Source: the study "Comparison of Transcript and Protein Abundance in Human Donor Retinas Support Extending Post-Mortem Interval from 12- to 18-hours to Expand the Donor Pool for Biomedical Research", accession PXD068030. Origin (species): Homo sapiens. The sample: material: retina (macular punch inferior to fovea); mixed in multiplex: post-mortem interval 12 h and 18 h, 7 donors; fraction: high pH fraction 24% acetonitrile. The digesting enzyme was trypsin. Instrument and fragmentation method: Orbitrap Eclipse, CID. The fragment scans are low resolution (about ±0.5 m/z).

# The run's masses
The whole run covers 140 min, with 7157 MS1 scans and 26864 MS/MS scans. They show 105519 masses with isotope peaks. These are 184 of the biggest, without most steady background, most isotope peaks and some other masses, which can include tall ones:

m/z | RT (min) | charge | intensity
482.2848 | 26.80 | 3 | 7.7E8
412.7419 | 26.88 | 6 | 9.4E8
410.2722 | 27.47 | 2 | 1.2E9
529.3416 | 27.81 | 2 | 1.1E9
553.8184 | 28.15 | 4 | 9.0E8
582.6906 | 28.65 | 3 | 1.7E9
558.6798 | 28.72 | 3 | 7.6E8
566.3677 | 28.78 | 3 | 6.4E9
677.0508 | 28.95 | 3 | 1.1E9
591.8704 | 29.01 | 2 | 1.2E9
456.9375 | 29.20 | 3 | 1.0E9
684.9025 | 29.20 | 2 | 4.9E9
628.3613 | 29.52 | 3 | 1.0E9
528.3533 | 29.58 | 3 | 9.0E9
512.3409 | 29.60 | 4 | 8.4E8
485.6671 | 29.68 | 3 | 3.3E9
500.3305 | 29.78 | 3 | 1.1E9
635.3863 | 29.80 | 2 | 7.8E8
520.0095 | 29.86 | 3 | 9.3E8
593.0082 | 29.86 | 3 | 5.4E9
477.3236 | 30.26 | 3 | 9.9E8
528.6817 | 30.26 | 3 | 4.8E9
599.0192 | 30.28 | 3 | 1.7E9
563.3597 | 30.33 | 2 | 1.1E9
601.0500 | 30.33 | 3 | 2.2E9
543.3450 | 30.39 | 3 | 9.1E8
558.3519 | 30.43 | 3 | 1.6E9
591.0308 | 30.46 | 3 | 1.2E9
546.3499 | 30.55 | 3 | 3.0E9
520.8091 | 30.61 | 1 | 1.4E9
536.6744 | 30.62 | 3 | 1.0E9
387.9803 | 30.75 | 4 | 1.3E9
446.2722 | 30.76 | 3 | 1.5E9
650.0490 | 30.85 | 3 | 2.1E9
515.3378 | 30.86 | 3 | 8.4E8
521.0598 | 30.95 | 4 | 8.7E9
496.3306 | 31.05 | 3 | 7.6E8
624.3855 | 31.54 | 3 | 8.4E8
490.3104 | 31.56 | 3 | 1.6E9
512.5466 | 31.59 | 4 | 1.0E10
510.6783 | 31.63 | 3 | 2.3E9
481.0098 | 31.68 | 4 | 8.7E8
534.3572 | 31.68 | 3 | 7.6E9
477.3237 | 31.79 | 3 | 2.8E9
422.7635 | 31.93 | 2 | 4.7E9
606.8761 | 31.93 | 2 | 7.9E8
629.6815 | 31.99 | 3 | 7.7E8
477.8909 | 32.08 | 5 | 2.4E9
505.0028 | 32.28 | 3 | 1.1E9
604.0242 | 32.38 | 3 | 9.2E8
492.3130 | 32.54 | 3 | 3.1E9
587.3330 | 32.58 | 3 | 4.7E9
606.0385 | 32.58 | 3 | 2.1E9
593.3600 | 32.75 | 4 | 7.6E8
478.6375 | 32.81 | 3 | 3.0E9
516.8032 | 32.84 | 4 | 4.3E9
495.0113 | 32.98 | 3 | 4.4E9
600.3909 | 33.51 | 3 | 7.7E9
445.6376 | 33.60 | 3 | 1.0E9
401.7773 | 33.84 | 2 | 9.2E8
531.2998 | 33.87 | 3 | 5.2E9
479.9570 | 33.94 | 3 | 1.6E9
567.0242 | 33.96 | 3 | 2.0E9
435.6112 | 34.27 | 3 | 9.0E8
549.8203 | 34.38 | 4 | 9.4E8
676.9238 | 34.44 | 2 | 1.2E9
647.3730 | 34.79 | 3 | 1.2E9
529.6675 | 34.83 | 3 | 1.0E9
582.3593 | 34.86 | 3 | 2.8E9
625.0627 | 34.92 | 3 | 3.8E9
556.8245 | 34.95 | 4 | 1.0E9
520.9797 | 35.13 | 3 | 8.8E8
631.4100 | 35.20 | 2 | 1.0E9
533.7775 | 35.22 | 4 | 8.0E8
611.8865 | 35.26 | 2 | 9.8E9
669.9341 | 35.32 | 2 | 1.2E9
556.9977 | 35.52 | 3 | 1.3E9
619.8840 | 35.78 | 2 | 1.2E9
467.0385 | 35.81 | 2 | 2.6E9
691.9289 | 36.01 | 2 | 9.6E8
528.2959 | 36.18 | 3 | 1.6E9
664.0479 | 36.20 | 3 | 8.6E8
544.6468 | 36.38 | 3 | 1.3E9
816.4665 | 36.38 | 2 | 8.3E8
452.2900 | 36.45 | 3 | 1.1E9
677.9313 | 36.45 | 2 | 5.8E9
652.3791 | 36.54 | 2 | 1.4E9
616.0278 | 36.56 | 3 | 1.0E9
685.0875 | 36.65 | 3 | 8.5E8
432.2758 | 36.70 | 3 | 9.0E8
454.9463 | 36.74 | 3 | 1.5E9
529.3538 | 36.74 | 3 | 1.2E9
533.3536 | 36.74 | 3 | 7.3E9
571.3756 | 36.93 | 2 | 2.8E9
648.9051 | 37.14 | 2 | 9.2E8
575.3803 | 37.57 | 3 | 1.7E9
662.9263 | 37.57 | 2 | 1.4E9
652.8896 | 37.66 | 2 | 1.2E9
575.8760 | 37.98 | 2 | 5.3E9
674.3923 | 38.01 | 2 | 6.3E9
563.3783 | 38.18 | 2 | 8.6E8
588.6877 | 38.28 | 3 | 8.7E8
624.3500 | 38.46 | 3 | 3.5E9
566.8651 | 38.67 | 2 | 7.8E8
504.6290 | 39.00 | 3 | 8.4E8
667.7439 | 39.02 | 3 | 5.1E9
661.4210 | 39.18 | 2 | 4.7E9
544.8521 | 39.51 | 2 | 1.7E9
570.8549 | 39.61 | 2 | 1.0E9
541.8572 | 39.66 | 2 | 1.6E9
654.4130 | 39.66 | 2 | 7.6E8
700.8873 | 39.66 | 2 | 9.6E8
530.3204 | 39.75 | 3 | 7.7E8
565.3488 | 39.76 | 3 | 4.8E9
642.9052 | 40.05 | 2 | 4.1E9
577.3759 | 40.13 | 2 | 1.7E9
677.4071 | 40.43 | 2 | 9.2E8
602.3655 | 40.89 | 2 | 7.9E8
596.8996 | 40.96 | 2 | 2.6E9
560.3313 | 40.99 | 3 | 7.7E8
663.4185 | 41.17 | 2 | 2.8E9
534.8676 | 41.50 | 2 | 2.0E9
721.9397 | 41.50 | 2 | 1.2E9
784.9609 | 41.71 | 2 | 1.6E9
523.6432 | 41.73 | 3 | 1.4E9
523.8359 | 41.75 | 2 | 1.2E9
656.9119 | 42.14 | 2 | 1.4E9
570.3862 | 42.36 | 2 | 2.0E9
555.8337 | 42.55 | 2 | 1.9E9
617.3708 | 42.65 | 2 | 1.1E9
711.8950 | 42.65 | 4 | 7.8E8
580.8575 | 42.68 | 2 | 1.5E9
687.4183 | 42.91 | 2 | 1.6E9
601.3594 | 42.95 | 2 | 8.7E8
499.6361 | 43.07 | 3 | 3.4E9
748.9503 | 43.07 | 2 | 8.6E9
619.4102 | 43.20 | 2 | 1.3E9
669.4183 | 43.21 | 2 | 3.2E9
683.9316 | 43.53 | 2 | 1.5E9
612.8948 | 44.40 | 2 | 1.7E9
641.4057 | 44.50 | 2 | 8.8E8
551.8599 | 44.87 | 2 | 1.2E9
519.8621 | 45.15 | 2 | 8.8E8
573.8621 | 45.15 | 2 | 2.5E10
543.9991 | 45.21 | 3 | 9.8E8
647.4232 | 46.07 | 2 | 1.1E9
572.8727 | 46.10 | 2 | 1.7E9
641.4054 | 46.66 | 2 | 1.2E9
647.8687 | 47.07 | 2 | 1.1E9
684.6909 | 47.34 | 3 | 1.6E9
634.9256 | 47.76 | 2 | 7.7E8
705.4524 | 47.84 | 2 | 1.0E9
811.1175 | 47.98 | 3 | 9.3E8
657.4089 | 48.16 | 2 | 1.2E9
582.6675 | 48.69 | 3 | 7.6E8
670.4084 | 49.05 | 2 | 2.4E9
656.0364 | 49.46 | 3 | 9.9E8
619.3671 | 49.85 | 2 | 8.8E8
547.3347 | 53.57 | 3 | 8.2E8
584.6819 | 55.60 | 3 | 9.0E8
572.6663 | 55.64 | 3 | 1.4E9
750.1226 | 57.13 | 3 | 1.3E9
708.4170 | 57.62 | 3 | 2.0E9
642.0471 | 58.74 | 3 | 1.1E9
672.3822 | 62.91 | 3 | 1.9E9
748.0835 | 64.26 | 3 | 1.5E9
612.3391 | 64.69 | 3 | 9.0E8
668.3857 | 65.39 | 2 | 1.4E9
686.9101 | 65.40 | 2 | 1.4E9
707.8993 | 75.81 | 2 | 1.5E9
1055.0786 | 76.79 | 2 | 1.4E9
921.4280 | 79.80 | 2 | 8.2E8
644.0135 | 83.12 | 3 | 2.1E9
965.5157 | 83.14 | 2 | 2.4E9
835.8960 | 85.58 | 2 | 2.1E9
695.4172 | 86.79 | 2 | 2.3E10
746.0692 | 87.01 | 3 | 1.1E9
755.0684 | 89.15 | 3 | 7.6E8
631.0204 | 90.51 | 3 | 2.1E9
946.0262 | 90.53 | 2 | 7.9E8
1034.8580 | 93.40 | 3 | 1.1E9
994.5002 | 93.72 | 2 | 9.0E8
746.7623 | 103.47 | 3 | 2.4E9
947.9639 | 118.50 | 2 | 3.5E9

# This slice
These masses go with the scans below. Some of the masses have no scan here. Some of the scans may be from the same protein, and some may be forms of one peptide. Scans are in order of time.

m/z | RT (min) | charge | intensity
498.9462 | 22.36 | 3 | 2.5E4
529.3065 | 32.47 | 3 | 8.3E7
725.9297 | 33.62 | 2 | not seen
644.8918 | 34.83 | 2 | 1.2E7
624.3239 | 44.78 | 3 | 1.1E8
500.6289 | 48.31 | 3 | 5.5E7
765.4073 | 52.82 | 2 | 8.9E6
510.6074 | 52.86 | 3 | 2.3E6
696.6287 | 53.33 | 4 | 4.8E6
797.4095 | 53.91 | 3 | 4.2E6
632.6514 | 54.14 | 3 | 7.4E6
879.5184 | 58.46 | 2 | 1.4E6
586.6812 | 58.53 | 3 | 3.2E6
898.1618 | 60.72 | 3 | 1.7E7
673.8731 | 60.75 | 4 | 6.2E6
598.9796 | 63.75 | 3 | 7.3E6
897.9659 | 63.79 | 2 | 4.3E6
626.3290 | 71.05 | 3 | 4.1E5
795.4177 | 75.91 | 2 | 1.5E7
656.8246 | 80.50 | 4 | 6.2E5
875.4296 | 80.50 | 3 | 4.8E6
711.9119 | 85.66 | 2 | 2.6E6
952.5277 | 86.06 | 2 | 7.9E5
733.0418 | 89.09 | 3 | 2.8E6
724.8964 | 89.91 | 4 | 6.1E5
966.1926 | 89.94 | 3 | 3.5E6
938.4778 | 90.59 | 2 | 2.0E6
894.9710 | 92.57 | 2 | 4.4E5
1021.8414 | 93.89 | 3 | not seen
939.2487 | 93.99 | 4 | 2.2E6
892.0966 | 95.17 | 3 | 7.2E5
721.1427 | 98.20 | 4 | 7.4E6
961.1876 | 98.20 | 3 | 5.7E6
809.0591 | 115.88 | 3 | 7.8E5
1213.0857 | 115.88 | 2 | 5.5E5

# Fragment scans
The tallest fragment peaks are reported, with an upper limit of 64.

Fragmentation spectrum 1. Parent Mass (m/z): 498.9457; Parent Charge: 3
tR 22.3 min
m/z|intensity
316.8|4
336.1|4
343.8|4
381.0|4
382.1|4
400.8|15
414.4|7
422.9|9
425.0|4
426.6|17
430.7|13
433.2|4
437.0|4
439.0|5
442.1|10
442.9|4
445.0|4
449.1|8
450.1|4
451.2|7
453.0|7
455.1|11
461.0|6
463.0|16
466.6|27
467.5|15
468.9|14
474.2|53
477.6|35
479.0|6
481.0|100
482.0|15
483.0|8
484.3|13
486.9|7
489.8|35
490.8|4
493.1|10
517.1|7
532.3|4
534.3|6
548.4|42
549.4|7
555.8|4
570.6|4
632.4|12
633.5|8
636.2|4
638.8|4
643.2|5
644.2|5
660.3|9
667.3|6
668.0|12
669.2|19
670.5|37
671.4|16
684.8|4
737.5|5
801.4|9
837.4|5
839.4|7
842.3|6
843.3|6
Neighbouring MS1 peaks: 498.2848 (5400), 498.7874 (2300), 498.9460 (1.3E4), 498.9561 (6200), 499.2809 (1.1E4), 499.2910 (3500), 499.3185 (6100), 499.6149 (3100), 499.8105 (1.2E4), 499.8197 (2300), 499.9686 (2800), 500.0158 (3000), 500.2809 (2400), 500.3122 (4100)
Matched peaks:
y5^2: 481.0
b6^2: 474.2
y2: 548.4
b5^2: 400.8
p-H2O^3: 493.1
y2+i: 549.4
b3: 534.3
Top hit: (tmtpro)-GTAHEM(ox)PK(tmtpro)
Estimated confidence: 0.95

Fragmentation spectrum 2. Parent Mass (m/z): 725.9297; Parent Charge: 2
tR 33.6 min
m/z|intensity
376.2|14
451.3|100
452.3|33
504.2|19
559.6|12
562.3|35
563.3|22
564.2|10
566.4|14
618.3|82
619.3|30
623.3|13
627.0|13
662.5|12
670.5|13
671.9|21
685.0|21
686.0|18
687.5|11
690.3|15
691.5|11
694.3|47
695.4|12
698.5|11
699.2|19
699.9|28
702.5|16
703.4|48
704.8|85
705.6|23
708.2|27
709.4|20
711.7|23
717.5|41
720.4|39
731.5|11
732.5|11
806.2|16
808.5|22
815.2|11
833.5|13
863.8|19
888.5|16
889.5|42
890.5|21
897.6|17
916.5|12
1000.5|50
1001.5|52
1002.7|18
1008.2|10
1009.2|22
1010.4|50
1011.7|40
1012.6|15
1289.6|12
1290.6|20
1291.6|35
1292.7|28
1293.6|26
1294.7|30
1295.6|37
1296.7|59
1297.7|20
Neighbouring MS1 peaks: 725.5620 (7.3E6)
Matched peaks:
y1: 451.3
b3: 618.3
b7: 1000.5
y4: 720.4
y1+i: 452.3
b3+i: 619.3
b2: 504.2
y2: 566.4
b1: 376.2
y5: 833.5
y3: 623.3
b4: 731.5
Top hit: (tmtpro)-AQNIPGDK(tmtpro)
Estimated confidence: 0.99

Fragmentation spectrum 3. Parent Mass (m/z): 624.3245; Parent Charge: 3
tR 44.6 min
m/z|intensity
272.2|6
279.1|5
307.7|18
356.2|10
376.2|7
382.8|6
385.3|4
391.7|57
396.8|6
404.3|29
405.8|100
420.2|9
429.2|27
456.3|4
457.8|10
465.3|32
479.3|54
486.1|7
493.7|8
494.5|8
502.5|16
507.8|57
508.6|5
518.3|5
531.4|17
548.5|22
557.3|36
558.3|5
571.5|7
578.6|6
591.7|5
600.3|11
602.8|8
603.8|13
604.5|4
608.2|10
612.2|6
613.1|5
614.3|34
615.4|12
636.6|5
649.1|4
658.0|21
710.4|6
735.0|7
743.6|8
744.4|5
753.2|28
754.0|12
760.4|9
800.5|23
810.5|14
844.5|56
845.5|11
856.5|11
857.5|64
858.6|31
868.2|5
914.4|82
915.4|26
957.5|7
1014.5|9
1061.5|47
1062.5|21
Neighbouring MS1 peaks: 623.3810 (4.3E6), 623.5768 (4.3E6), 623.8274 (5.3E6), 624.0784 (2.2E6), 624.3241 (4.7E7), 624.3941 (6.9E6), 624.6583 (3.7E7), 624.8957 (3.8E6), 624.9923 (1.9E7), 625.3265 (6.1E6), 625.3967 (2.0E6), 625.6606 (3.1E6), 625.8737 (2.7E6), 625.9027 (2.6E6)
Matched peaks:
b5^2: 405.8
y8: 914.4
y7: 857.5
b7^2: 507.8
b6^2: 479.3
y9: 1061.5
b2: 557.3
b3: 614.3
y7+i: 858.6
y7^2: 429.2
y8+i: 915.4
b12^2: 800.5
y9+i: 1062.5
y12^2: 658.0
b3^2: 307.7
y9^2: 531.4
b5: 810.5
b3+i: 615.4
y5: 600.3
b4^2: 356.2
y8^2: 457.8
b7: 1014.5
y6: 760.4
b1: 420.2
b11-H2O^2: 735.0
b6: 957.5
y2: 272.2
b2^2: 279.1
b2+i: 558.3
y3: 385.3
Top hit: (tmtpro)-DHGPVFGPC(cam)SQLPR
Estimated confidence: 0.99

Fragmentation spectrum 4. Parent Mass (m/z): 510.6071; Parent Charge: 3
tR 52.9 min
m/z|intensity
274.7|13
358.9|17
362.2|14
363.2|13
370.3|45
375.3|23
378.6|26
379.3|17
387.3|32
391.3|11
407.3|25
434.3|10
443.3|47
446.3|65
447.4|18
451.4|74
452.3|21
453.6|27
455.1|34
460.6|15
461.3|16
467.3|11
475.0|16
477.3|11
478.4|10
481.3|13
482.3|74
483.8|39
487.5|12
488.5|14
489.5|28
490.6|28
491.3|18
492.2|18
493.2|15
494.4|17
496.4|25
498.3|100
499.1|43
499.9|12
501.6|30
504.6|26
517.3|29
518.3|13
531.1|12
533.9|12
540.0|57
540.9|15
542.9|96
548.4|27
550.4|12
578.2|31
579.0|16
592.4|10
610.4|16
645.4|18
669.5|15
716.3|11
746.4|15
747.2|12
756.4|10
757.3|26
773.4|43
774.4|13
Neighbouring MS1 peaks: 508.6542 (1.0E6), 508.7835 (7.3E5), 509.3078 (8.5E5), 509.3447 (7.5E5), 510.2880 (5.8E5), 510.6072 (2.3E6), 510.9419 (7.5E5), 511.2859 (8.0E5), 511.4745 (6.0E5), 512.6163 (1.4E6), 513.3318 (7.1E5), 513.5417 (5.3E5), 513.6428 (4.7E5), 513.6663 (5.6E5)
Matched peaks:
b6-H2O^2: 498.3
b7^2: 542.9
y4: 446.3
b5^2: 443.3
y7: 773.4
y7^2: 387.3
b8^2: 578.2
y5: 517.3
b4: 757.3
y3: 375.3
y4+i: 447.4
y6: 645.4
b3: 610.4
y8^2: 460.6
b1: 362.2
a2: 481.3
y5+i: 518.3
y7+i: 774.4
b3-H2O: 592.4
Top hit: (tmtpro)-GFTM(ox)QQAASLR
Estimated confidence: 0.99

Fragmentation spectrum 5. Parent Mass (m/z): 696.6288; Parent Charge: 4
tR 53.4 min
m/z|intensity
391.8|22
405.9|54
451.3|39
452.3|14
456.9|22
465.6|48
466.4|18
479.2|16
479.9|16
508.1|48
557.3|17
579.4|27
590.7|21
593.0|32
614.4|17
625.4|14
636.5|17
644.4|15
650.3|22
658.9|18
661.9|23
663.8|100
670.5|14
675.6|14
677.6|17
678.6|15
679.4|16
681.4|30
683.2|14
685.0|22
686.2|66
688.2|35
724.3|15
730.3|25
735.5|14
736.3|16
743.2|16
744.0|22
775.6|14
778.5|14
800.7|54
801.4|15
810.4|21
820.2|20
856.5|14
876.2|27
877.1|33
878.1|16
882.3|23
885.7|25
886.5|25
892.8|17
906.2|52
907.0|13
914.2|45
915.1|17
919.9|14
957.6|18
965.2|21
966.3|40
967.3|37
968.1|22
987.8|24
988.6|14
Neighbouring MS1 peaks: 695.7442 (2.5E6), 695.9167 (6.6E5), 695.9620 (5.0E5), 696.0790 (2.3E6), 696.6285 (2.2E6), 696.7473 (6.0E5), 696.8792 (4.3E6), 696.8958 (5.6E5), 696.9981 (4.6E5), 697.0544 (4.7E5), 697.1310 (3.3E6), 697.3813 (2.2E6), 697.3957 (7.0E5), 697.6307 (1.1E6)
Relative to scan 3, this peptide measures about 912.53 Da heavier. Recurring here: scan 3's b2, b3, b5, b5^2, b6, b7^2 and b12^2. Moved by the same mass, divided by the ion's charge: scan 3's y7^2 to 885.7 (y12^2 here), y8^2 to 914.2 (y13^2 here).
Matched peaks:
b12^2: 800.7
b5^2: 405.9
b7^2: 508.1
y13^2: 914.2
y1: 451.3
y7^2: 593.0
y2: 579.4
y12^2: 885.7
b11^2: 744.0
b5: 810.4
b6: 957.6
b2: 557.3
b9^2: 636.5
b3: 614.4
y1+i: 452.3
Top hit: (tmtpro)-DHGPVFGPC(cam)SQLPR(cit)HTLQK(tmtpro)
Estimated confidence: 0.70
Other contenders: (tmtpro)-DHGPVFGPC(cam)SQ(deam)LPRHTLQK(tmtpro) - 0.05

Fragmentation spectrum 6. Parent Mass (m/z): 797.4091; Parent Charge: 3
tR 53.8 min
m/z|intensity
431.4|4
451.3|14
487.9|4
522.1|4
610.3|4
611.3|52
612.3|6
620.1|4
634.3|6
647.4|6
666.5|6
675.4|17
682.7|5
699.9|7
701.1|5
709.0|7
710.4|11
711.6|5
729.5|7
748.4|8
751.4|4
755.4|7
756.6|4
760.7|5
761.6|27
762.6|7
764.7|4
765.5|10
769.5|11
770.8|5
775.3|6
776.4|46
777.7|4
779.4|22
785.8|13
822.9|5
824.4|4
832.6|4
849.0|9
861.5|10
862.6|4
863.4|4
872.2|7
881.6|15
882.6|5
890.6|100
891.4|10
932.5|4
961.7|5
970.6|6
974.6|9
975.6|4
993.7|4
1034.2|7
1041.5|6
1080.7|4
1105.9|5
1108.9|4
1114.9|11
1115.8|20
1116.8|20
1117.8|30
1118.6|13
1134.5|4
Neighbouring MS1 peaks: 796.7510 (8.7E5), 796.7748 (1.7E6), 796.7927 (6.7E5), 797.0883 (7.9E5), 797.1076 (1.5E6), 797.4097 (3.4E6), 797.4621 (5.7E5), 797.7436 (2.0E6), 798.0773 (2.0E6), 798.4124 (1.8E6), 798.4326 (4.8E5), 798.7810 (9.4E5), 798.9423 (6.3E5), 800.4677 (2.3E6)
Matched peaks:
b14^2: 890.6
y2: 611.3
b10^2: 675.4
y5 or b14-H2O^2: 881.6
y1: 451.3
y3: 710.4
b6: 861.5
y10^2: 765.5
b7: 974.6
b5: 748.4
b11^2: 755.4
y2+i: 612.3
y6: 1041.5
y3+i: 711.6
b8: 1134.5
y4: 824.4
b6+i: 862.6
b7+i: 975.6
Top hit: (tmtpro)-SPSTAILC(cam)NTC(cam)GNVC(cam)K(tmtpro)
Estimated confidence: 0.99

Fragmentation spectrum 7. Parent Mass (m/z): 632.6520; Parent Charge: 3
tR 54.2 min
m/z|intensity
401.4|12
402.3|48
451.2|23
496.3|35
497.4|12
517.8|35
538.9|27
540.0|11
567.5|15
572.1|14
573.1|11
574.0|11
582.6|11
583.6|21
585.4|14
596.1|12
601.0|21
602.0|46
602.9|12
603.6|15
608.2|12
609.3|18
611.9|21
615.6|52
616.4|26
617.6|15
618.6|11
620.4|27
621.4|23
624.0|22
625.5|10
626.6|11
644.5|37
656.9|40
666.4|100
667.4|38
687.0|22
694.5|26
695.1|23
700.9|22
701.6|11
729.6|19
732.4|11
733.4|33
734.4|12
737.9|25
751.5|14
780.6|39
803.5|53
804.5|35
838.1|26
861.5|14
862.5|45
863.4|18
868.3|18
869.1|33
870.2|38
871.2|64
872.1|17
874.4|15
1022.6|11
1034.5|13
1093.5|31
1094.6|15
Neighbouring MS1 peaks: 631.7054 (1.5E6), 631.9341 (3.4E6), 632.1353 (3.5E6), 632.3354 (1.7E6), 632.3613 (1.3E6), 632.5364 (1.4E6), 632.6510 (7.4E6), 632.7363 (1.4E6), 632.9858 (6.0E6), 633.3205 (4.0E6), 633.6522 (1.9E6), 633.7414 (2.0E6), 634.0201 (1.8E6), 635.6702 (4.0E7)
Matched peaks:
y6: 666.4
y7: 803.5
b7^2: 615.6
y7^2: 402.3
b4: 862.5
y6+i: 667.4
b8^2: 644.5
y4: 496.3
y7+i: 804.5
y9^2: 517.8
b3: 733.4
b6: 1093.5
b2: 620.4
b9^2: 700.9
b10^2: 729.6
b4+i: 863.4
y5: 609.3
b6+i: 1094.6
y8: 874.4
b12^2: 861.5
y9: 1034.5
y4+i: 497.4
b3+i: 734.4
y10^2: 582.6
b5: 1022.6
Top hit: (tmtpro)-EWIEC(cam)AHGIGYTR
Estimated confidence: 0.99

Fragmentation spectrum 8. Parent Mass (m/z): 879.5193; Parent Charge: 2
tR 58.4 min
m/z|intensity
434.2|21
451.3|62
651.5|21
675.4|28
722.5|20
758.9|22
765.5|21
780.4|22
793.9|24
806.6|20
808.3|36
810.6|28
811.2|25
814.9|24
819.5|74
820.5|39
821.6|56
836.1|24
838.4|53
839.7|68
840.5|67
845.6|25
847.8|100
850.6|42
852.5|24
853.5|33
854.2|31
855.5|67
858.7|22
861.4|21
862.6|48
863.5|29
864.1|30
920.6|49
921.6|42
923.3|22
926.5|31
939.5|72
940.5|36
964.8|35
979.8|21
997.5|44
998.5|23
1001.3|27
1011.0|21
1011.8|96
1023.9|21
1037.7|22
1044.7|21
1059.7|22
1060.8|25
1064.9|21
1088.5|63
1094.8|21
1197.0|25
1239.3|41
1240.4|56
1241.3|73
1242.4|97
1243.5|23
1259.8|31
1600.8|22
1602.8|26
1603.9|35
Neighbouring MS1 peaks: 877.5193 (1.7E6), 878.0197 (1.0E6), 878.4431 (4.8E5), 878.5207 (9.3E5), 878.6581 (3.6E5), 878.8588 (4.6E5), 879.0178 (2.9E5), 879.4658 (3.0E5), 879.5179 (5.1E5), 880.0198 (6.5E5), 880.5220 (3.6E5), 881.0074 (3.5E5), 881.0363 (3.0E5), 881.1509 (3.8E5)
Matched peaks:
y5: 819.5
b5: 939.5
y1: 451.3
b4: 838.4
y6: 920.6
y5+i: 820.5
b5+i: 940.5
b3: 675.4
b1: 434.2
y3: 651.5
y4: 722.5
Top hit: (tmtpro)-EQLYTPASLK(tmtpro)
Estimated confidence: 0.99

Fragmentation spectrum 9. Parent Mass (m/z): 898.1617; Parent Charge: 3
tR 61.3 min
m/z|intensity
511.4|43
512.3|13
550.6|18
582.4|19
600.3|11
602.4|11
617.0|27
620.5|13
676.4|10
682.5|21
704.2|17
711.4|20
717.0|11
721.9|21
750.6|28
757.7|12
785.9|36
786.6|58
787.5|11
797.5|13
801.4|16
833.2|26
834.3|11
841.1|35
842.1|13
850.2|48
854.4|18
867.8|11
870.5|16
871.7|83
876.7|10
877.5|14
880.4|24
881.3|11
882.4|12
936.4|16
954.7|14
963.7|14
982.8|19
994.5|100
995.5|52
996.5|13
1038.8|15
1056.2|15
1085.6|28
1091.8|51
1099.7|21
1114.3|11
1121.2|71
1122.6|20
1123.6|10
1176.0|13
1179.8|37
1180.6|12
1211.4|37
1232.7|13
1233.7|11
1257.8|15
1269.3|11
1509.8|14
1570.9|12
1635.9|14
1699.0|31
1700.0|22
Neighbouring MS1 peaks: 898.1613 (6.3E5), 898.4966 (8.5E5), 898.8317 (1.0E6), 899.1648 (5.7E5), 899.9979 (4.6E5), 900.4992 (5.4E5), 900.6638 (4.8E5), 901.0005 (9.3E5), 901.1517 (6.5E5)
Matched peaks:
y10: 994.5
y10+i: 995.5
b20^2: 1091.8
b15^2: 850.2
y5: 511.4
b23^2: 1211.4
b14^2: 785.9
b15-H2O^2: 841.1
b15: 1699.0
b13^2: 750.6
y13-H2O^2: 617.0
b15+i: 1700.0
b8: 1099.7
b12^2: 721.9
y7: 711.4
y11: 1122.6
b18-H2O^2: 982.8
y6: 582.4
b5: 801.4
b10: 1257.8
b19^2: 1056.2
b22^2: 1176.0
y17^2: 797.5
y5+i: 512.3
y13-H2O: 1232.7
b14: 1570.9
y13-H2O+i: 1233.7
b3: 602.4
y11+i: 1123.6
Top hit: (tmtpro)-ILAAQGQLSAQGGAQPSVEAPAAPR
Estimated confidence: 0.90

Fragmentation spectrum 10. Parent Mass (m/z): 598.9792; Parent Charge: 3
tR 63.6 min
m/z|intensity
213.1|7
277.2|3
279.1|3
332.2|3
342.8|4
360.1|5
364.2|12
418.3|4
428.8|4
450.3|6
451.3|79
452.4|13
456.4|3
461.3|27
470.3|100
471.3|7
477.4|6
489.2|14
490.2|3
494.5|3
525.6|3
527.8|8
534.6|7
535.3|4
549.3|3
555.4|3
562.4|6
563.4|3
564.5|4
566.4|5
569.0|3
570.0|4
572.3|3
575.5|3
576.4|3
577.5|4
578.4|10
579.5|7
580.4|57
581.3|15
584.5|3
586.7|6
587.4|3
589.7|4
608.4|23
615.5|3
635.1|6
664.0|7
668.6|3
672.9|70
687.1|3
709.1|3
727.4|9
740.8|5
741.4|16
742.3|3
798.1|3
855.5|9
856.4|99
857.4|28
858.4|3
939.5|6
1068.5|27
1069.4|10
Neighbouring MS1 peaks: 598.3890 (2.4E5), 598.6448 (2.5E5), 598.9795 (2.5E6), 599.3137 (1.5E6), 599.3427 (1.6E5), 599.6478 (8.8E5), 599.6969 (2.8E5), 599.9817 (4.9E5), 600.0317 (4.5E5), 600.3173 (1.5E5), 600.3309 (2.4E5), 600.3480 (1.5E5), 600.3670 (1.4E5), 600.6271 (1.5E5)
Matched peaks:
y5^2: 470.3
b4: 856.4
y1: 451.3
b8^2: 672.9
y2: 580.4
b4+i: 857.4
y5-H2O^2: 461.3
b6: 1068.5
b7^2: 608.4
b3: 741.4
y2+i: 581.3
y1+i: 452.4
y3^2: 364.2
b6+i: 1069.4
b2: 578.4
y3: 727.4
y6^2: 527.8
y5: 939.5
y2-H2O: 562.4
b5^2: 477.4
b1: 418.3
b4^2: 428.8
b3+i: 742.3
Top hit: (tmtpro)-LC(cam)YDPDFEK(tmtpro)
Estimated confidence: 0.99

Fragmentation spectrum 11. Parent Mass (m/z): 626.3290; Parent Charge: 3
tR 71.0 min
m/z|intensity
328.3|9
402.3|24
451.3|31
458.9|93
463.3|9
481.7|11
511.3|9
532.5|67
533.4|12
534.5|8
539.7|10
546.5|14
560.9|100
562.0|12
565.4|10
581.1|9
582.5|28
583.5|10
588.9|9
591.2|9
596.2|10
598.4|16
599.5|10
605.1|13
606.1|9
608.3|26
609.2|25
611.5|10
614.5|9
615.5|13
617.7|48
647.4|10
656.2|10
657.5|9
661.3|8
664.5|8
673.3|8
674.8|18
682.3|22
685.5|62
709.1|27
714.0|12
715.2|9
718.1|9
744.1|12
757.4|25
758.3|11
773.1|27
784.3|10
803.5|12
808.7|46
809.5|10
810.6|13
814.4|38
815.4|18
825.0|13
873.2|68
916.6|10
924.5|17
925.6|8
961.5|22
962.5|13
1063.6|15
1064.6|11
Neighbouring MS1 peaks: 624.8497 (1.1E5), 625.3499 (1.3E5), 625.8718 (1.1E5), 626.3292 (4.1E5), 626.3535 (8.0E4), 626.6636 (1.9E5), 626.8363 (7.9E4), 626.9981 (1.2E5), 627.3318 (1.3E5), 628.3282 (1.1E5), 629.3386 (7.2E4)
Matched peaks:
b8^2: 560.9
b6^2: 458.9
b14^2: 873.2
b7^2 or y5: 532.5
b13^2: 808.7
y8: 814.4
b11^2: 709.1
b12^2: 773.1
y7: 757.4
y9: 961.5
y8+i: 815.4
b7: 1063.6
y9+i: 962.5
b5: 803.5
y7+i: 758.3
b7+i: 1064.6
b6: 916.6
b10^2: 673.3
Top hit: (tmtpro)-AVAEQLFGPQAQAEN
Estimated confidence: 0.90

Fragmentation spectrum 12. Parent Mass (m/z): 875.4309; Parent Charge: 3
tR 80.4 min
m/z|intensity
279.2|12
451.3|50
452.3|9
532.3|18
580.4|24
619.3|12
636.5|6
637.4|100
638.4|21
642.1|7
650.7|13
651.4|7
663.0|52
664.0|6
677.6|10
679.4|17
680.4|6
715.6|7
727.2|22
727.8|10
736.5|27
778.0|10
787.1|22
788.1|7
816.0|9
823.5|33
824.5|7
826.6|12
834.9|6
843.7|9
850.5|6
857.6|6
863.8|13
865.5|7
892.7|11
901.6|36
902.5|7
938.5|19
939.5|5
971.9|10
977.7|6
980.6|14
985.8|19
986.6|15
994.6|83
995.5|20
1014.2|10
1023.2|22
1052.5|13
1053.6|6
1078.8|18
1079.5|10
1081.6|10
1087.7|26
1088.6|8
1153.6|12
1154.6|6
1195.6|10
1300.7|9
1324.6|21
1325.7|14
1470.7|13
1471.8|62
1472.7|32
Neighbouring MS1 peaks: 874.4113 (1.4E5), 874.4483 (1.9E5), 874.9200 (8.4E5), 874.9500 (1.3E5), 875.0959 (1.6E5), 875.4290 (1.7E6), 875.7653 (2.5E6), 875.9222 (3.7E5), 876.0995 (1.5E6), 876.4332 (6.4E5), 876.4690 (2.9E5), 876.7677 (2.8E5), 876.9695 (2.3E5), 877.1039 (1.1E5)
Matched peaks:
y3: 637.4
b14^2 or b6: 994.6
b10: 1471.8
b9^2: 663.0
y1: 451.3
b13^2: 901.6
y4: 823.5
b10+i: 1472.7
b4 or b10^2: 736.5
b16^2: 1087.7
y2: 580.4
b15^2: 1023.2
b11^2: 787.1
b9: 1324.6
y3+i: 638.4
y5: 938.5
b2: 532.3
b3: 679.4
b9+i: 1325.7
y6: 1052.5
y8^2: 650.7
y3-H2O: 619.3
y7: 1153.6
b13-H2O^2: 892.7
b8: 1195.6
b11-H2O^2: 778.0
b7: 1081.6
b15-H2O^2: 1014.2
y11^2: 816.0
y8: 1300.7
y1+i: 452.3
y4+i: 824.5
y9^2: 715.6
b5: 865.5
y7+i: 1154.6
b12-H2O^2: 834.9
b6-NH3: 977.7
b3+i: 680.4
y5+i: 939.5
Top hit: (tmtpro)-NIFGEESNEFTNDWGEK(tmtpro)
Estimated confidence: 0.99

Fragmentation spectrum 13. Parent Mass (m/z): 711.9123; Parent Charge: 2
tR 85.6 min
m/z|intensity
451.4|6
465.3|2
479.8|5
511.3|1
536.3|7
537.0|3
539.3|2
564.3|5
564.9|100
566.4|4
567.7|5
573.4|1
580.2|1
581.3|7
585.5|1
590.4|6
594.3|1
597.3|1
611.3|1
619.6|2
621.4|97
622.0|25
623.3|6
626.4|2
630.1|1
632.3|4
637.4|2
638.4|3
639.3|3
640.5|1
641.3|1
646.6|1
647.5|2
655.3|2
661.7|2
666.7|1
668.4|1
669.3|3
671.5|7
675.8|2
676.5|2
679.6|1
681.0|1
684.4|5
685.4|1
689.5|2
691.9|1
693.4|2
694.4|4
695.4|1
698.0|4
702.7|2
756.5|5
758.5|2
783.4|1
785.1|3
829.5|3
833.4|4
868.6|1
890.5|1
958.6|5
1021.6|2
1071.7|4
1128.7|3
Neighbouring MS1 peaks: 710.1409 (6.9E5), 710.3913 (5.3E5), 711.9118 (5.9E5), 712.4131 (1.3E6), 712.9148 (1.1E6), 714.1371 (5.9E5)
Matched peaks:
b3: 590.4
b7: 958.6
y8: 833.4
b8: 1071.7
b9: 1128.7
b6: 829.5
y4: 465.3
b5: 758.5
Top hit: (tmtpro)-TALPAAELGLY
Estimated confidence: 0.90

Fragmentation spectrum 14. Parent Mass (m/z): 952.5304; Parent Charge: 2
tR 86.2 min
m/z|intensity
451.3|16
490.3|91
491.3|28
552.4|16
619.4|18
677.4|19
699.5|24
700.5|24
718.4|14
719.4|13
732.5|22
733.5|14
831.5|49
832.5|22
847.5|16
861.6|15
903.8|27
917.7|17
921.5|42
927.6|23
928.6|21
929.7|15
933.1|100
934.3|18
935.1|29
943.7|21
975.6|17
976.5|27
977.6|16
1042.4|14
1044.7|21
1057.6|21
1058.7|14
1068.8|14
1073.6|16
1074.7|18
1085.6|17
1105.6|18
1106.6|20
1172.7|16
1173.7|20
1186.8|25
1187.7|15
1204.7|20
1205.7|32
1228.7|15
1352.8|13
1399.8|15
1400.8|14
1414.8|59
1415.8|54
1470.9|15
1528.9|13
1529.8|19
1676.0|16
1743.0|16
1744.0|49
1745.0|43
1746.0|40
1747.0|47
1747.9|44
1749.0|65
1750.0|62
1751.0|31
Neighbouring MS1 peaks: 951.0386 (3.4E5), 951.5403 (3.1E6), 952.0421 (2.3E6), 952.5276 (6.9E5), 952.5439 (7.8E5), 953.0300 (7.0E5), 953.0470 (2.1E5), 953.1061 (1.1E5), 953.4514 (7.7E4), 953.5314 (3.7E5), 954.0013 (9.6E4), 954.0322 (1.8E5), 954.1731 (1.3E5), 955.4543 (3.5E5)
Matched peaks:
y4: 490.3
b10: 1414.8
b10+i: 1415.8
b5: 831.5
y4+i: 491.3
b8: 1186.8
y12^2 or y6-H2O: 700.5
b6-NH3: 927.6
b4: 732.5
b5+i: 832.5
p-H2O^2: 943.7
b7: 1057.6
b3: 619.4
y9: 1073.6
y10: 1172.7
y7: 847.5
b8+i: 1187.7
y12: 1399.8
y12+i: 1400.8
y6: 718.4
b7+i: 1058.7
y13 or b11-NH3: 1528.9
Top hit: (tmtpro)-AENIVLLELDMPSR
Estimated confidence: 0.99

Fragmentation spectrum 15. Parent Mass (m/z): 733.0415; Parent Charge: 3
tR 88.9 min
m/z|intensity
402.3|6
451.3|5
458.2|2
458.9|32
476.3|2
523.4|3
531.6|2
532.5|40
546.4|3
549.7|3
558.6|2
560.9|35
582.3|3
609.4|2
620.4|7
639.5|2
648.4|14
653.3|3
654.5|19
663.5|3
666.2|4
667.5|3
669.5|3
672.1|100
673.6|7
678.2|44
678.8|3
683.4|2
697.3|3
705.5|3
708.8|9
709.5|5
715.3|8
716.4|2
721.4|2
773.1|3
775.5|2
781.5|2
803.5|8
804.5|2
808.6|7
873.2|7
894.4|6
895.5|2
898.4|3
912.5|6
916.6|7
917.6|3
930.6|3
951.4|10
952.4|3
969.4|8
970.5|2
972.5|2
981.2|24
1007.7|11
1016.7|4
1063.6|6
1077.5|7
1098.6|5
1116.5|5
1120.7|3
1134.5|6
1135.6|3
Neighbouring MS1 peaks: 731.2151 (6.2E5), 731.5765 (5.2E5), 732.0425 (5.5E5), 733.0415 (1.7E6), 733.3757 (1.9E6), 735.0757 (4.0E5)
Relative to scan 11, this peptide measures about 320.14 Da heavier. Shared peaks include scan 11's b5, b6, b6^2, b7, b8^2 and b11^2. Moved by the same mass: that scan's y7 to 1077.5 (y10 here), y8 to 1134.5 (y11 here).
Matched peaks:
b7^2: 532.5
b8^2: 560.9
b6^2: 458.9
b16^2: 981.2
b17-H2O^2: 1007.7
b11^2: 708.8
b5: 803.5
b6: 916.6
y10: 1077.5
y11: 1134.5
b7: 1063.6
b8: 1120.7
y6: 653.3
b6+i: 917.6
y5: 582.3
b3: 546.4
y11+i: 1135.6
b5+i: 804.5
Top hit: (tmtpro)-AVAEQLFGPQAQAEN(deam)TAF
Estimated confidence: 0.85

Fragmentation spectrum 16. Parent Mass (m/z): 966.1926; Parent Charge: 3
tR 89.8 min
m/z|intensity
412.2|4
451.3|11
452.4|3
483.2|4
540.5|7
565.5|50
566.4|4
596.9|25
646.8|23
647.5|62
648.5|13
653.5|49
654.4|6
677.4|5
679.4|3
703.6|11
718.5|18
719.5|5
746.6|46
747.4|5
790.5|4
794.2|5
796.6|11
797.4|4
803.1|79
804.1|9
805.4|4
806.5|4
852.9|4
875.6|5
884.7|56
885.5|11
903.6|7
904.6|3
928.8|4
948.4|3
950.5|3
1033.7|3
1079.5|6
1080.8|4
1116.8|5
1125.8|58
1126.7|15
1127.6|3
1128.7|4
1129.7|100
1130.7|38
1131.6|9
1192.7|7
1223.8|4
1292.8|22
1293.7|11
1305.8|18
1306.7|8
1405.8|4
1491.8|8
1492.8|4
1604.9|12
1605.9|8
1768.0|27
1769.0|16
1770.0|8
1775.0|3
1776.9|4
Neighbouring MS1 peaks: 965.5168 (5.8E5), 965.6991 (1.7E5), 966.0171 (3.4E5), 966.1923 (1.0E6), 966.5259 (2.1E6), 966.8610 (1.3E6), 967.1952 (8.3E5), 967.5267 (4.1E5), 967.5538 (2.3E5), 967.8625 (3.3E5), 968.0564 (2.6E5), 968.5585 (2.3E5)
Matched peaks:
y8: 1129.7
b12^2: 803.1
y3: 647.5
b18^2: 1125.8
b13^2: 884.7
y8^2: 565.5
b9^2: 653.5
b11^2: 746.6
y8+i: 1130.7
b13: 1768.0
b8^2: 596.9
y9^2: 646.8
y9: 1292.8
y4: 718.5
b9: 1305.8
b13+i: 1769.0
y3+i: 648.5
b12: 1604.9
y10^2: 703.6
y9+i: 1293.7
y1: 451.3
y12^2: 796.6
b9+i: 1306.7
b11: 1491.8
b12+i: 1605.9
y6: 903.6
b8: 1192.7
b7: 1079.5
b4: 677.4
b18-H2O^2: 1116.8
b13-H2O^2: 875.6
b12-H2O^2: 794.2
y4+i: 719.5
y10: 1405.8
y13^2: 852.9
b5: 790.5
b11+i: 1492.8
b20^2: 1223.8
b6: 950.5
y6+i: 904.6
Top hit: (tmtpro)-DGTVLC(cam)ELIN(deam)ALYPEGQAPVK(tmtpro)
Estimated confidence: 0.95

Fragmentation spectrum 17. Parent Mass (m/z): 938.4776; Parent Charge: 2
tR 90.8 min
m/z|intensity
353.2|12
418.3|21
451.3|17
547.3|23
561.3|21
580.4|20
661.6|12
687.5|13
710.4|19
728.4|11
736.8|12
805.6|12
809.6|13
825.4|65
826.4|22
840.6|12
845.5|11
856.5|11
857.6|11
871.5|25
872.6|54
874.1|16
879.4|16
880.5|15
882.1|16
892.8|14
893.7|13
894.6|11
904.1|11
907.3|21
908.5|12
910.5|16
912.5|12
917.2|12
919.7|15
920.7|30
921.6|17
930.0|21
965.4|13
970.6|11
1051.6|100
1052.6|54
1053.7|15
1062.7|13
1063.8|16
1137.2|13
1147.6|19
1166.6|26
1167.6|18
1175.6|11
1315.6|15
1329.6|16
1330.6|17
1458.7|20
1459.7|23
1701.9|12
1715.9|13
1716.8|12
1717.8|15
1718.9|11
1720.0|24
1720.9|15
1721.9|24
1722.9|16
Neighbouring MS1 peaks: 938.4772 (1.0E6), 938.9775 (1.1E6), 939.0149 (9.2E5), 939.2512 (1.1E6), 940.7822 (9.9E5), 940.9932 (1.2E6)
Matched peaks:
y8: 1051.6
b4: 825.4
y8+i: 1052.6
y9: 1166.6
b2: 547.3
y11+i: 1459.7
b4+i: 826.4
y4: 561.3
b1: 418.3
y11: 1458.7
b3: 710.4
y9+i: 1167.6
y10+i: 1330.6
y10: 1329.6
b8: 1315.6
b11: 1701.9
a5: 912.5
Top hit: (tmtpro)-IEYDDFVEC(cam)LLR
Estimated confidence: 0.99

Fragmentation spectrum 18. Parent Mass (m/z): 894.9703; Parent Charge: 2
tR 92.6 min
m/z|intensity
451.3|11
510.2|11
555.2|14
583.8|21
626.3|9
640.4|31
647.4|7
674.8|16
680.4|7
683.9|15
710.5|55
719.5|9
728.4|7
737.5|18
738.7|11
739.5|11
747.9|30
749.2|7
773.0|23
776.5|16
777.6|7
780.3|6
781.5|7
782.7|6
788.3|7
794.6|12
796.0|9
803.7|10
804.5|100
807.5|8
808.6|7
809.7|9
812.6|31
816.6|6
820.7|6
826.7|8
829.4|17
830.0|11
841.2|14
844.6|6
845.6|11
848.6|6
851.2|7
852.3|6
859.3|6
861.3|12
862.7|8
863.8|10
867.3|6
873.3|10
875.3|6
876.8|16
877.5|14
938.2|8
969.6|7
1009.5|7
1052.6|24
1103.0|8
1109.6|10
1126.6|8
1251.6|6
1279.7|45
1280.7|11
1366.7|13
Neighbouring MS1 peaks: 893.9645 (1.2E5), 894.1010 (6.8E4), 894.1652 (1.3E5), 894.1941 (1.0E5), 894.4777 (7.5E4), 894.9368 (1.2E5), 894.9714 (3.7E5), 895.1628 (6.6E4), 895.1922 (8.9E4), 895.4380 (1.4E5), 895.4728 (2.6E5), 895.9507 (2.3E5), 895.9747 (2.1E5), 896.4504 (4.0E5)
Matched peaks:
b9: 1279.7
b6: 1052.6
b4: 776.5
b10: 1366.7
y5: 510.2
b9+i: 1280.7
b7: 1109.6
b4+i: 777.6
b3: 647.4
y7: 680.4
Top hit: (tmtpro)-QLTEIYGGLSAGEF
Estimated confidence: 0.90

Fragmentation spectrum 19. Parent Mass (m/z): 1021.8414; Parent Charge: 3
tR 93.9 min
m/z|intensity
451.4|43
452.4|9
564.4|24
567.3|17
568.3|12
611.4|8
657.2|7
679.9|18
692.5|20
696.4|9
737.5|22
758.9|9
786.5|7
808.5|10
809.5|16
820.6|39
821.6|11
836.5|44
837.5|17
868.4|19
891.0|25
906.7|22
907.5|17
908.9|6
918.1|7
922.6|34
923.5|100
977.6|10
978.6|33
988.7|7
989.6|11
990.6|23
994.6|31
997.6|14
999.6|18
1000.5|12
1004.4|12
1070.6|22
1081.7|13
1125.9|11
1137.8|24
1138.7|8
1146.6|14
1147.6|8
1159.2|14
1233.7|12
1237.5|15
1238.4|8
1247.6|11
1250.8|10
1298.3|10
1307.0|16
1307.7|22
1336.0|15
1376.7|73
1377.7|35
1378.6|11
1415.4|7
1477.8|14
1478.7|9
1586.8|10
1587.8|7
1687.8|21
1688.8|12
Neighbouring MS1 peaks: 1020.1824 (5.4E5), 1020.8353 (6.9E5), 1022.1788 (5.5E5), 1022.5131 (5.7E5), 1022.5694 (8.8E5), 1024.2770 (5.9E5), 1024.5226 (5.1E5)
Matched peaks:
b9: 1376.7
b5: 836.5
y1: 451.4
y4: 820.6
b9+i: 1377.7
y2: 564.4
y6: 1070.6
b4 or b10^2: 737.5
y11: 1687.8
y3: 692.5
b6: 999.6
b5+i: 837.5
b19^2: 1307.0
b7: 1146.6
y9: 1477.8
b14^2: 997.6
y7: 1233.7
y11+i: 1688.8
b6+i: 1000.5
b8: 1247.6
y4+i: 821.6
b19-H2O^2: 1298.3
a5: 808.5
b11: 1586.8
b18^2: 1250.8
y1+i: 452.4
y9+i: 1478.7
b7+i: 1147.6
b11+i: 1587.8
b14-H2O^2: 988.7
y12^2: 908.9
Top hit: (tmtpro)-GFEVVYM(ox)TEPIDEYC(triox)VQQLK(tmtpro)
Estimated confidence: 0.85

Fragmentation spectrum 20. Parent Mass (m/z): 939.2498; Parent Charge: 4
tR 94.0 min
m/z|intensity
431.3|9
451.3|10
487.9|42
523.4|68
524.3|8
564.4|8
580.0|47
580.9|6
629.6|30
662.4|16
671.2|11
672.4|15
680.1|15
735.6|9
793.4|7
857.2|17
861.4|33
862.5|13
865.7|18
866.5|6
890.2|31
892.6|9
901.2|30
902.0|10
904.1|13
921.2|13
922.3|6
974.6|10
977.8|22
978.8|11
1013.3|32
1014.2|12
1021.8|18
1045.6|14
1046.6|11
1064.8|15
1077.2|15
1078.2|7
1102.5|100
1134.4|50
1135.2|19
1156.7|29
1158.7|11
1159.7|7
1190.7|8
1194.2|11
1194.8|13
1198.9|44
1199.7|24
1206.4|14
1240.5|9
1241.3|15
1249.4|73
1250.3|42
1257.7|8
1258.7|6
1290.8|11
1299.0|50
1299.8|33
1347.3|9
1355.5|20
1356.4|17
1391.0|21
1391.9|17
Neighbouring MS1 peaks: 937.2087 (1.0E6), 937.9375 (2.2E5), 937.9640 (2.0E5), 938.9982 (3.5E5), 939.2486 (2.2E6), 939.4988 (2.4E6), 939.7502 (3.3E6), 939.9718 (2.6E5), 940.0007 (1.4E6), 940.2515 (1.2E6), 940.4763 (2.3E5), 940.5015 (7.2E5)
Matched peaks:
y20^2: 1249.4
b7^2: 523.4
y18^2: 1134.4
y21^2: 1299.0
b8^2: 580.0
y19^2: 1198.9
b6^2: 487.9
b5: 861.4
y16^2: 1013.3
b14^2: 901.2
y15^2: 977.8
y23^2: 1391.0
y22^2: 1355.5
b16^2: 1021.8
y13^2: 857.2
b3: 662.4
y17^2: 1077.2
y10^2: 672.4
b19^2 or y9: 1206.4
b7: 1045.6
b5+i: 862.5
y14^2: 921.2
y22^3: 904.1
b7+i: 1046.6
b8: 1158.7
b6: 974.6
y3: 451.3
b9: 1257.7
y4: 564.4
b8+i: 1159.7
b9+i: 1258.7
Top hit: (tmtpro)-DLEAQIAIVTENQALQQQLHQEQEQLYLR
Estimated confidence: 0.99

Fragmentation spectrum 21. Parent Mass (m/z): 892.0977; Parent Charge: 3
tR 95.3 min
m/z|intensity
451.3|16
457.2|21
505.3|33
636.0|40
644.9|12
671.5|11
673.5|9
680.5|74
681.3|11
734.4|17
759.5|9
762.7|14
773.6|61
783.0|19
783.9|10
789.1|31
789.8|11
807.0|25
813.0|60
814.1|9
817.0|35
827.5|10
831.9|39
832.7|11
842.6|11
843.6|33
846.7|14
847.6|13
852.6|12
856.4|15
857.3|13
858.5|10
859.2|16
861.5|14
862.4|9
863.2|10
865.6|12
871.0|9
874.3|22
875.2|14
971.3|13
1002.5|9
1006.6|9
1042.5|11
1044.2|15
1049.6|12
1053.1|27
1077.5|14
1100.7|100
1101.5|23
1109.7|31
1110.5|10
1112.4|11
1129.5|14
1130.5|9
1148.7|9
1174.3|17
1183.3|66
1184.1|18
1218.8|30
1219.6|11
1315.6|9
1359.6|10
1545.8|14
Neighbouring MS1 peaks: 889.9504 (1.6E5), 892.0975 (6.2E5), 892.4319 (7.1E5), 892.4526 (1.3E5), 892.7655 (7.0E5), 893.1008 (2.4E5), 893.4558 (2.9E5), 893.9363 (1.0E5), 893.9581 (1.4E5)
Matched peaks:
b18-H2O^2: 1100.7
b10^2: 680.5
b19^2: 1183.3
b11^2: 773.6
b12^2: 817.0
b2: 505.3
b13-H2O^2: 843.6
b18^2: 1109.7
b20^2: 1218.8
b17^2: 1053.1
y4: 457.2
b17-H2O^2: 1044.2
y8: 856.4
b11: 1545.8
y11: 1129.5
y9: 971.3
b13^2: 852.6
y10: 1042.5
y6: 671.5
b10: 1359.6
b5: 827.5
y11+i: 1130.5
y12: 1315.6
b16^2: 1002.5
Top hit: (tmtpro)-AEPPQC(cam)TSLAWSADGQTLFAGY
Estimated confidence: 0.90

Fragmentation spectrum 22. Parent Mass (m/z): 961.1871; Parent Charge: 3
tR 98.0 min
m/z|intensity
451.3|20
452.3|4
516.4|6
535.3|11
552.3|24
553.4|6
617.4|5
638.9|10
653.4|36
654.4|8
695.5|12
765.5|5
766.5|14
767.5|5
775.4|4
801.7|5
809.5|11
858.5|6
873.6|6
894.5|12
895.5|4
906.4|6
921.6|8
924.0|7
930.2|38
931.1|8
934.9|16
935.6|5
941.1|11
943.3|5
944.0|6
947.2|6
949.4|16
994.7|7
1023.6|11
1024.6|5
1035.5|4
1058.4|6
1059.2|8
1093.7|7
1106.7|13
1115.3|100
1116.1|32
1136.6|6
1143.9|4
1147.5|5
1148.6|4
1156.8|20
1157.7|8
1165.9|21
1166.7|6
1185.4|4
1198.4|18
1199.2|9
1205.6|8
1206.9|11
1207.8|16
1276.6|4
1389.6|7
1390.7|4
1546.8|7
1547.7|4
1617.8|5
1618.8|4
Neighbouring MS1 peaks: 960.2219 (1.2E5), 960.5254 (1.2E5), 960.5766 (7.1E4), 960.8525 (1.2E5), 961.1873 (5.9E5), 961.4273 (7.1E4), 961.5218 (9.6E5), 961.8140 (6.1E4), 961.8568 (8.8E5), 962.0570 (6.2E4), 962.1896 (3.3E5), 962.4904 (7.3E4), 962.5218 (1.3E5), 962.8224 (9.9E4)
Matched peaks:
b16^2: 1115.3
b13^2: 930.2
y3: 653.4
y2: 552.3
b17^2: 1165.9
b17-H2O^2: 1156.8
y1: 451.3
y4: 766.5
b9^2: 695.5
y5: 894.5
b11^2: 809.5
y6: 1023.6
b2: 535.3
b8^2: 638.9
y3+i: 654.4
b14^2: 994.7
b10: 1546.8
b9: 1389.6
y2+i: 553.4
b15^2: 1058.4
b12^2: 873.6
y7: 1136.6
y4+i: 767.5
b7: 1147.5
b11: 1617.8
y6+i: 1024.6
b10+i: 1547.7
b9+i: 1390.7
y5+i: 895.5
b8: 1276.6
y1+i: 452.3
b7+i: 1148.6
b11+i: 1618.8
Top hit: (tmtpro)-MVPEEEQELR(cit)AQLEQLTTK(tmtpro)
Estimated confidence: 0.90

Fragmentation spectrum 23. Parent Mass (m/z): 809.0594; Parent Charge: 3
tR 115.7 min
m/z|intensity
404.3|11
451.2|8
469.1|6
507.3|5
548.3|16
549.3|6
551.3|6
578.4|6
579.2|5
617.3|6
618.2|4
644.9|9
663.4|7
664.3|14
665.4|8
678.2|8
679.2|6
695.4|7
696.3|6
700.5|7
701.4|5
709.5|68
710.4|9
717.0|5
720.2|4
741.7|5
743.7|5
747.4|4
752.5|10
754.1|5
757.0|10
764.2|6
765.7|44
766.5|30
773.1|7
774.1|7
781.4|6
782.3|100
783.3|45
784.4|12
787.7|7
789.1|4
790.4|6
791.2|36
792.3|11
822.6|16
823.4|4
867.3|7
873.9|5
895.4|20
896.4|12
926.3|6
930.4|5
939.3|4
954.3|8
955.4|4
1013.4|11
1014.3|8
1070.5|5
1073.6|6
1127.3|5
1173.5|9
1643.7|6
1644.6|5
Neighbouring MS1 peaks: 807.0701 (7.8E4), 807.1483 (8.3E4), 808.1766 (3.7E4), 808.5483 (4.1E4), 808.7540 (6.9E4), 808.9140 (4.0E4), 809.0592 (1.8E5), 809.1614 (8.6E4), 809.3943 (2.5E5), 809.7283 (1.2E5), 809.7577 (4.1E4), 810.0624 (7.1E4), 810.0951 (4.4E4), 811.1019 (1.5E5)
Matched peaks:
y6: 782.3
b9^2: 709.5
y6+i: 783.3
b10^2: 765.7
y7: 895.4
b11^2: 822.6
b3: 664.3
y7+i: 896.4
b1: 404.3
b6: 1013.4
b10-H2O^2: 757.0
b8^2: 644.9
b7: 1173.5
b3+i: 665.4
b6+i: 1014.3
b15^2: 1073.6
b2: 551.3
b11: 1643.7
y6-H2O: 764.2
b11+i: 1644.6
Top hit: (tmtpro)-VFIM(ox)DSC(cam)DELIPEYLNF
Estimated confidence: 0.99

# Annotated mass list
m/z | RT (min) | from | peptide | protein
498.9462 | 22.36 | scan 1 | (tmtpro)-GTAHEM(ox)PK(tmtpro) | KIF3B
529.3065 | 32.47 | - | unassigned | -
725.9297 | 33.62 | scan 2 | (tmtpro)-AQNIPGDK(tmtpro) | OSCP1
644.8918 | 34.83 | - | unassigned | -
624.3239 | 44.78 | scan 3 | (tmtpro)-DHGPVFGPC(cam)SQLPR | RLBP1
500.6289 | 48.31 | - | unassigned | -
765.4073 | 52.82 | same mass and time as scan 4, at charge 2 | (tmtpro)-GFTM(ox)QQAASLR | RLBP1
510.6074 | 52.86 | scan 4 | (tmtpro)-GFTM(ox)QQAASLR | RLBP1
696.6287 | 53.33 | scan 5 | (tmtpro)-DHGPVFGPC(cam)SQLPR(cit)HTLQK(tmtpro) (uncertain) | RLBP1, if the peptide is right
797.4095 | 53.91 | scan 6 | (tmtpro)-SPSTAILC(cam)NTC(cam)GNVC(cam)K(tmtpro) | ABLIM2
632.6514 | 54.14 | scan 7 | (tmtpro)-EWIEC(cam)AHGIGYTR | NDUFS5
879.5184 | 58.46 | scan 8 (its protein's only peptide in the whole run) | (tmtpro)-EQLYTPASLK(tmtpro) | CD200 (rests on one peptide)
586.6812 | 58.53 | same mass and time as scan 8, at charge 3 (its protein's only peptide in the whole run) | (tmtpro)-EQLYTPASLK(tmtpro) | CD200 (rests on one peptide)
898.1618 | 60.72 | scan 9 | (tmtpro)-ILAAQGQLSAQGGAQPSVEAPAAPR | SLC25A22
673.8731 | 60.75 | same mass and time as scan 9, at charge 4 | (tmtpro)-ILAAQGQLSAQGGAQPSVEAPAAPR | SLC25A22
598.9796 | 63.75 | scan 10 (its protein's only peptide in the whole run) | (tmtpro)-LC(cam)YDPDFEK(tmtpro) | GSTM5 (or a close relative) (rests on one peptide)
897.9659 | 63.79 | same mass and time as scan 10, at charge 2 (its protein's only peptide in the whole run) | (tmtpro)-LC(cam)YDPDFEK(tmtpro) | GSTM5 (or a close relative) (rests on one peptide)
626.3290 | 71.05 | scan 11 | (tmtpro)-AVAEQLFGPQAQAEN | RLBP1
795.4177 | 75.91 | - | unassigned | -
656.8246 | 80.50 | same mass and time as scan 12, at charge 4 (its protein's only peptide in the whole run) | (tmtpro)-NIFGEESNEFTNDWGEK(tmtpro) | INPP1 (rests on one peptide)
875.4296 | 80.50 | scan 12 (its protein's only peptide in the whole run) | (tmtpro)-NIFGEESNEFTNDWGEK(tmtpro) | INPP1 (rests on one peptide)
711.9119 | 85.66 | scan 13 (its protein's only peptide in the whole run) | (tmtpro)-TALPAAELGLY | HHATL (rests on one peptide)
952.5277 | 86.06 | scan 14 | (tmtpro)-AENIVLLELDMPSR | KIF3B
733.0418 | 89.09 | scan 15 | (tmtpro)-AVAEQLFGPQAQAEN(deam)TAF | RLBP1
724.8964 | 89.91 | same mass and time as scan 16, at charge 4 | (tmtpro)-DGTVLC(cam)ELIN(deam)ALYPEGQAPVK(tmtpro) | TAGLN2
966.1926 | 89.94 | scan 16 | (tmtpro)-DGTVLC(cam)ELIN(deam)ALYPEGQAPVK(tmtpro) | TAGLN2
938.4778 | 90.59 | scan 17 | (tmtpro)-IEYDDFVEC(cam)LLR | NDUFS5
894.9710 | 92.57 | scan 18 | (tmtpro)-QLTEIYGGLSAGEF | OSCP1
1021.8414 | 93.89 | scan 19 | (tmtpro)-GFEVVYM(ox)TEPIDEYC(triox)VQQLK(tmtpro) | HSP90AB1 (or a close relative)
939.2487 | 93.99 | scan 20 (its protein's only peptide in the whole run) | (tmtpro)-DLEAQIAIVTENQALQQQLHQEQEQLYLR | PGS1 (rests on one peptide)
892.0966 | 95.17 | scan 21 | (tmtpro)-AEPPQC(cam)TSLAWSADGQTLFAGY | RACK1
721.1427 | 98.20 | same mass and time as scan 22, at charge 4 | (tmtpro)-MVPEEEQELR(cit)AQLEQLTTK(tmtpro) | RLBP1
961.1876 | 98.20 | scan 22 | (tmtpro)-MVPEEEQELR(cit)AQLEQLTTK(tmtpro) | RLBP1
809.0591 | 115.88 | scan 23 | (tmtpro)-VFIM(ox)DSC(cam)DELIPEYLNF | HSP90AB1 (or a close relative)
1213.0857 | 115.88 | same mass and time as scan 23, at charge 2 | (tmtpro)-VFIM(ox)DSC(cam)DELIPEYLNF | HSP90AB1 (or a close relative)

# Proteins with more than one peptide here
- Scans 1 and 14: 2 peptides of Kinesin-like protein KIF3B (KIF3B, O15066). These scans cover residues 48-55 and 657-670 of its 747 residues.
- Scans 2 and 18: 2 peptides of Protein OSCP1 (OSCP1, Q8WVF1). These scans cover residues 27-34 and 152-165 of its 389 residues.
- Scans 3, 4, 11, 15 and 22: 5 peptides of Retinaldehyde-binding protein 1 (RLBP1, P12271). These scans cover residues 10-42, 206-216 and 300-317 of its 317 residues. Scan 5 may belong here too.
- Scans 7 and 17: 2 peptides of NADH dehydrogenase [ubiquinone] iron-sulfur protein 5 (NDUFS5, O43920). These scans cover residues 39-51 and 58-69 of its 106 residues.
- Scans 19 and 23: 2 peptides of Heat shock protein HSP 90-beta (HSP90AB1, P08238). These scans cover residues 360-376 and 507-526 of its 724 residues. Each could also come from a close relative.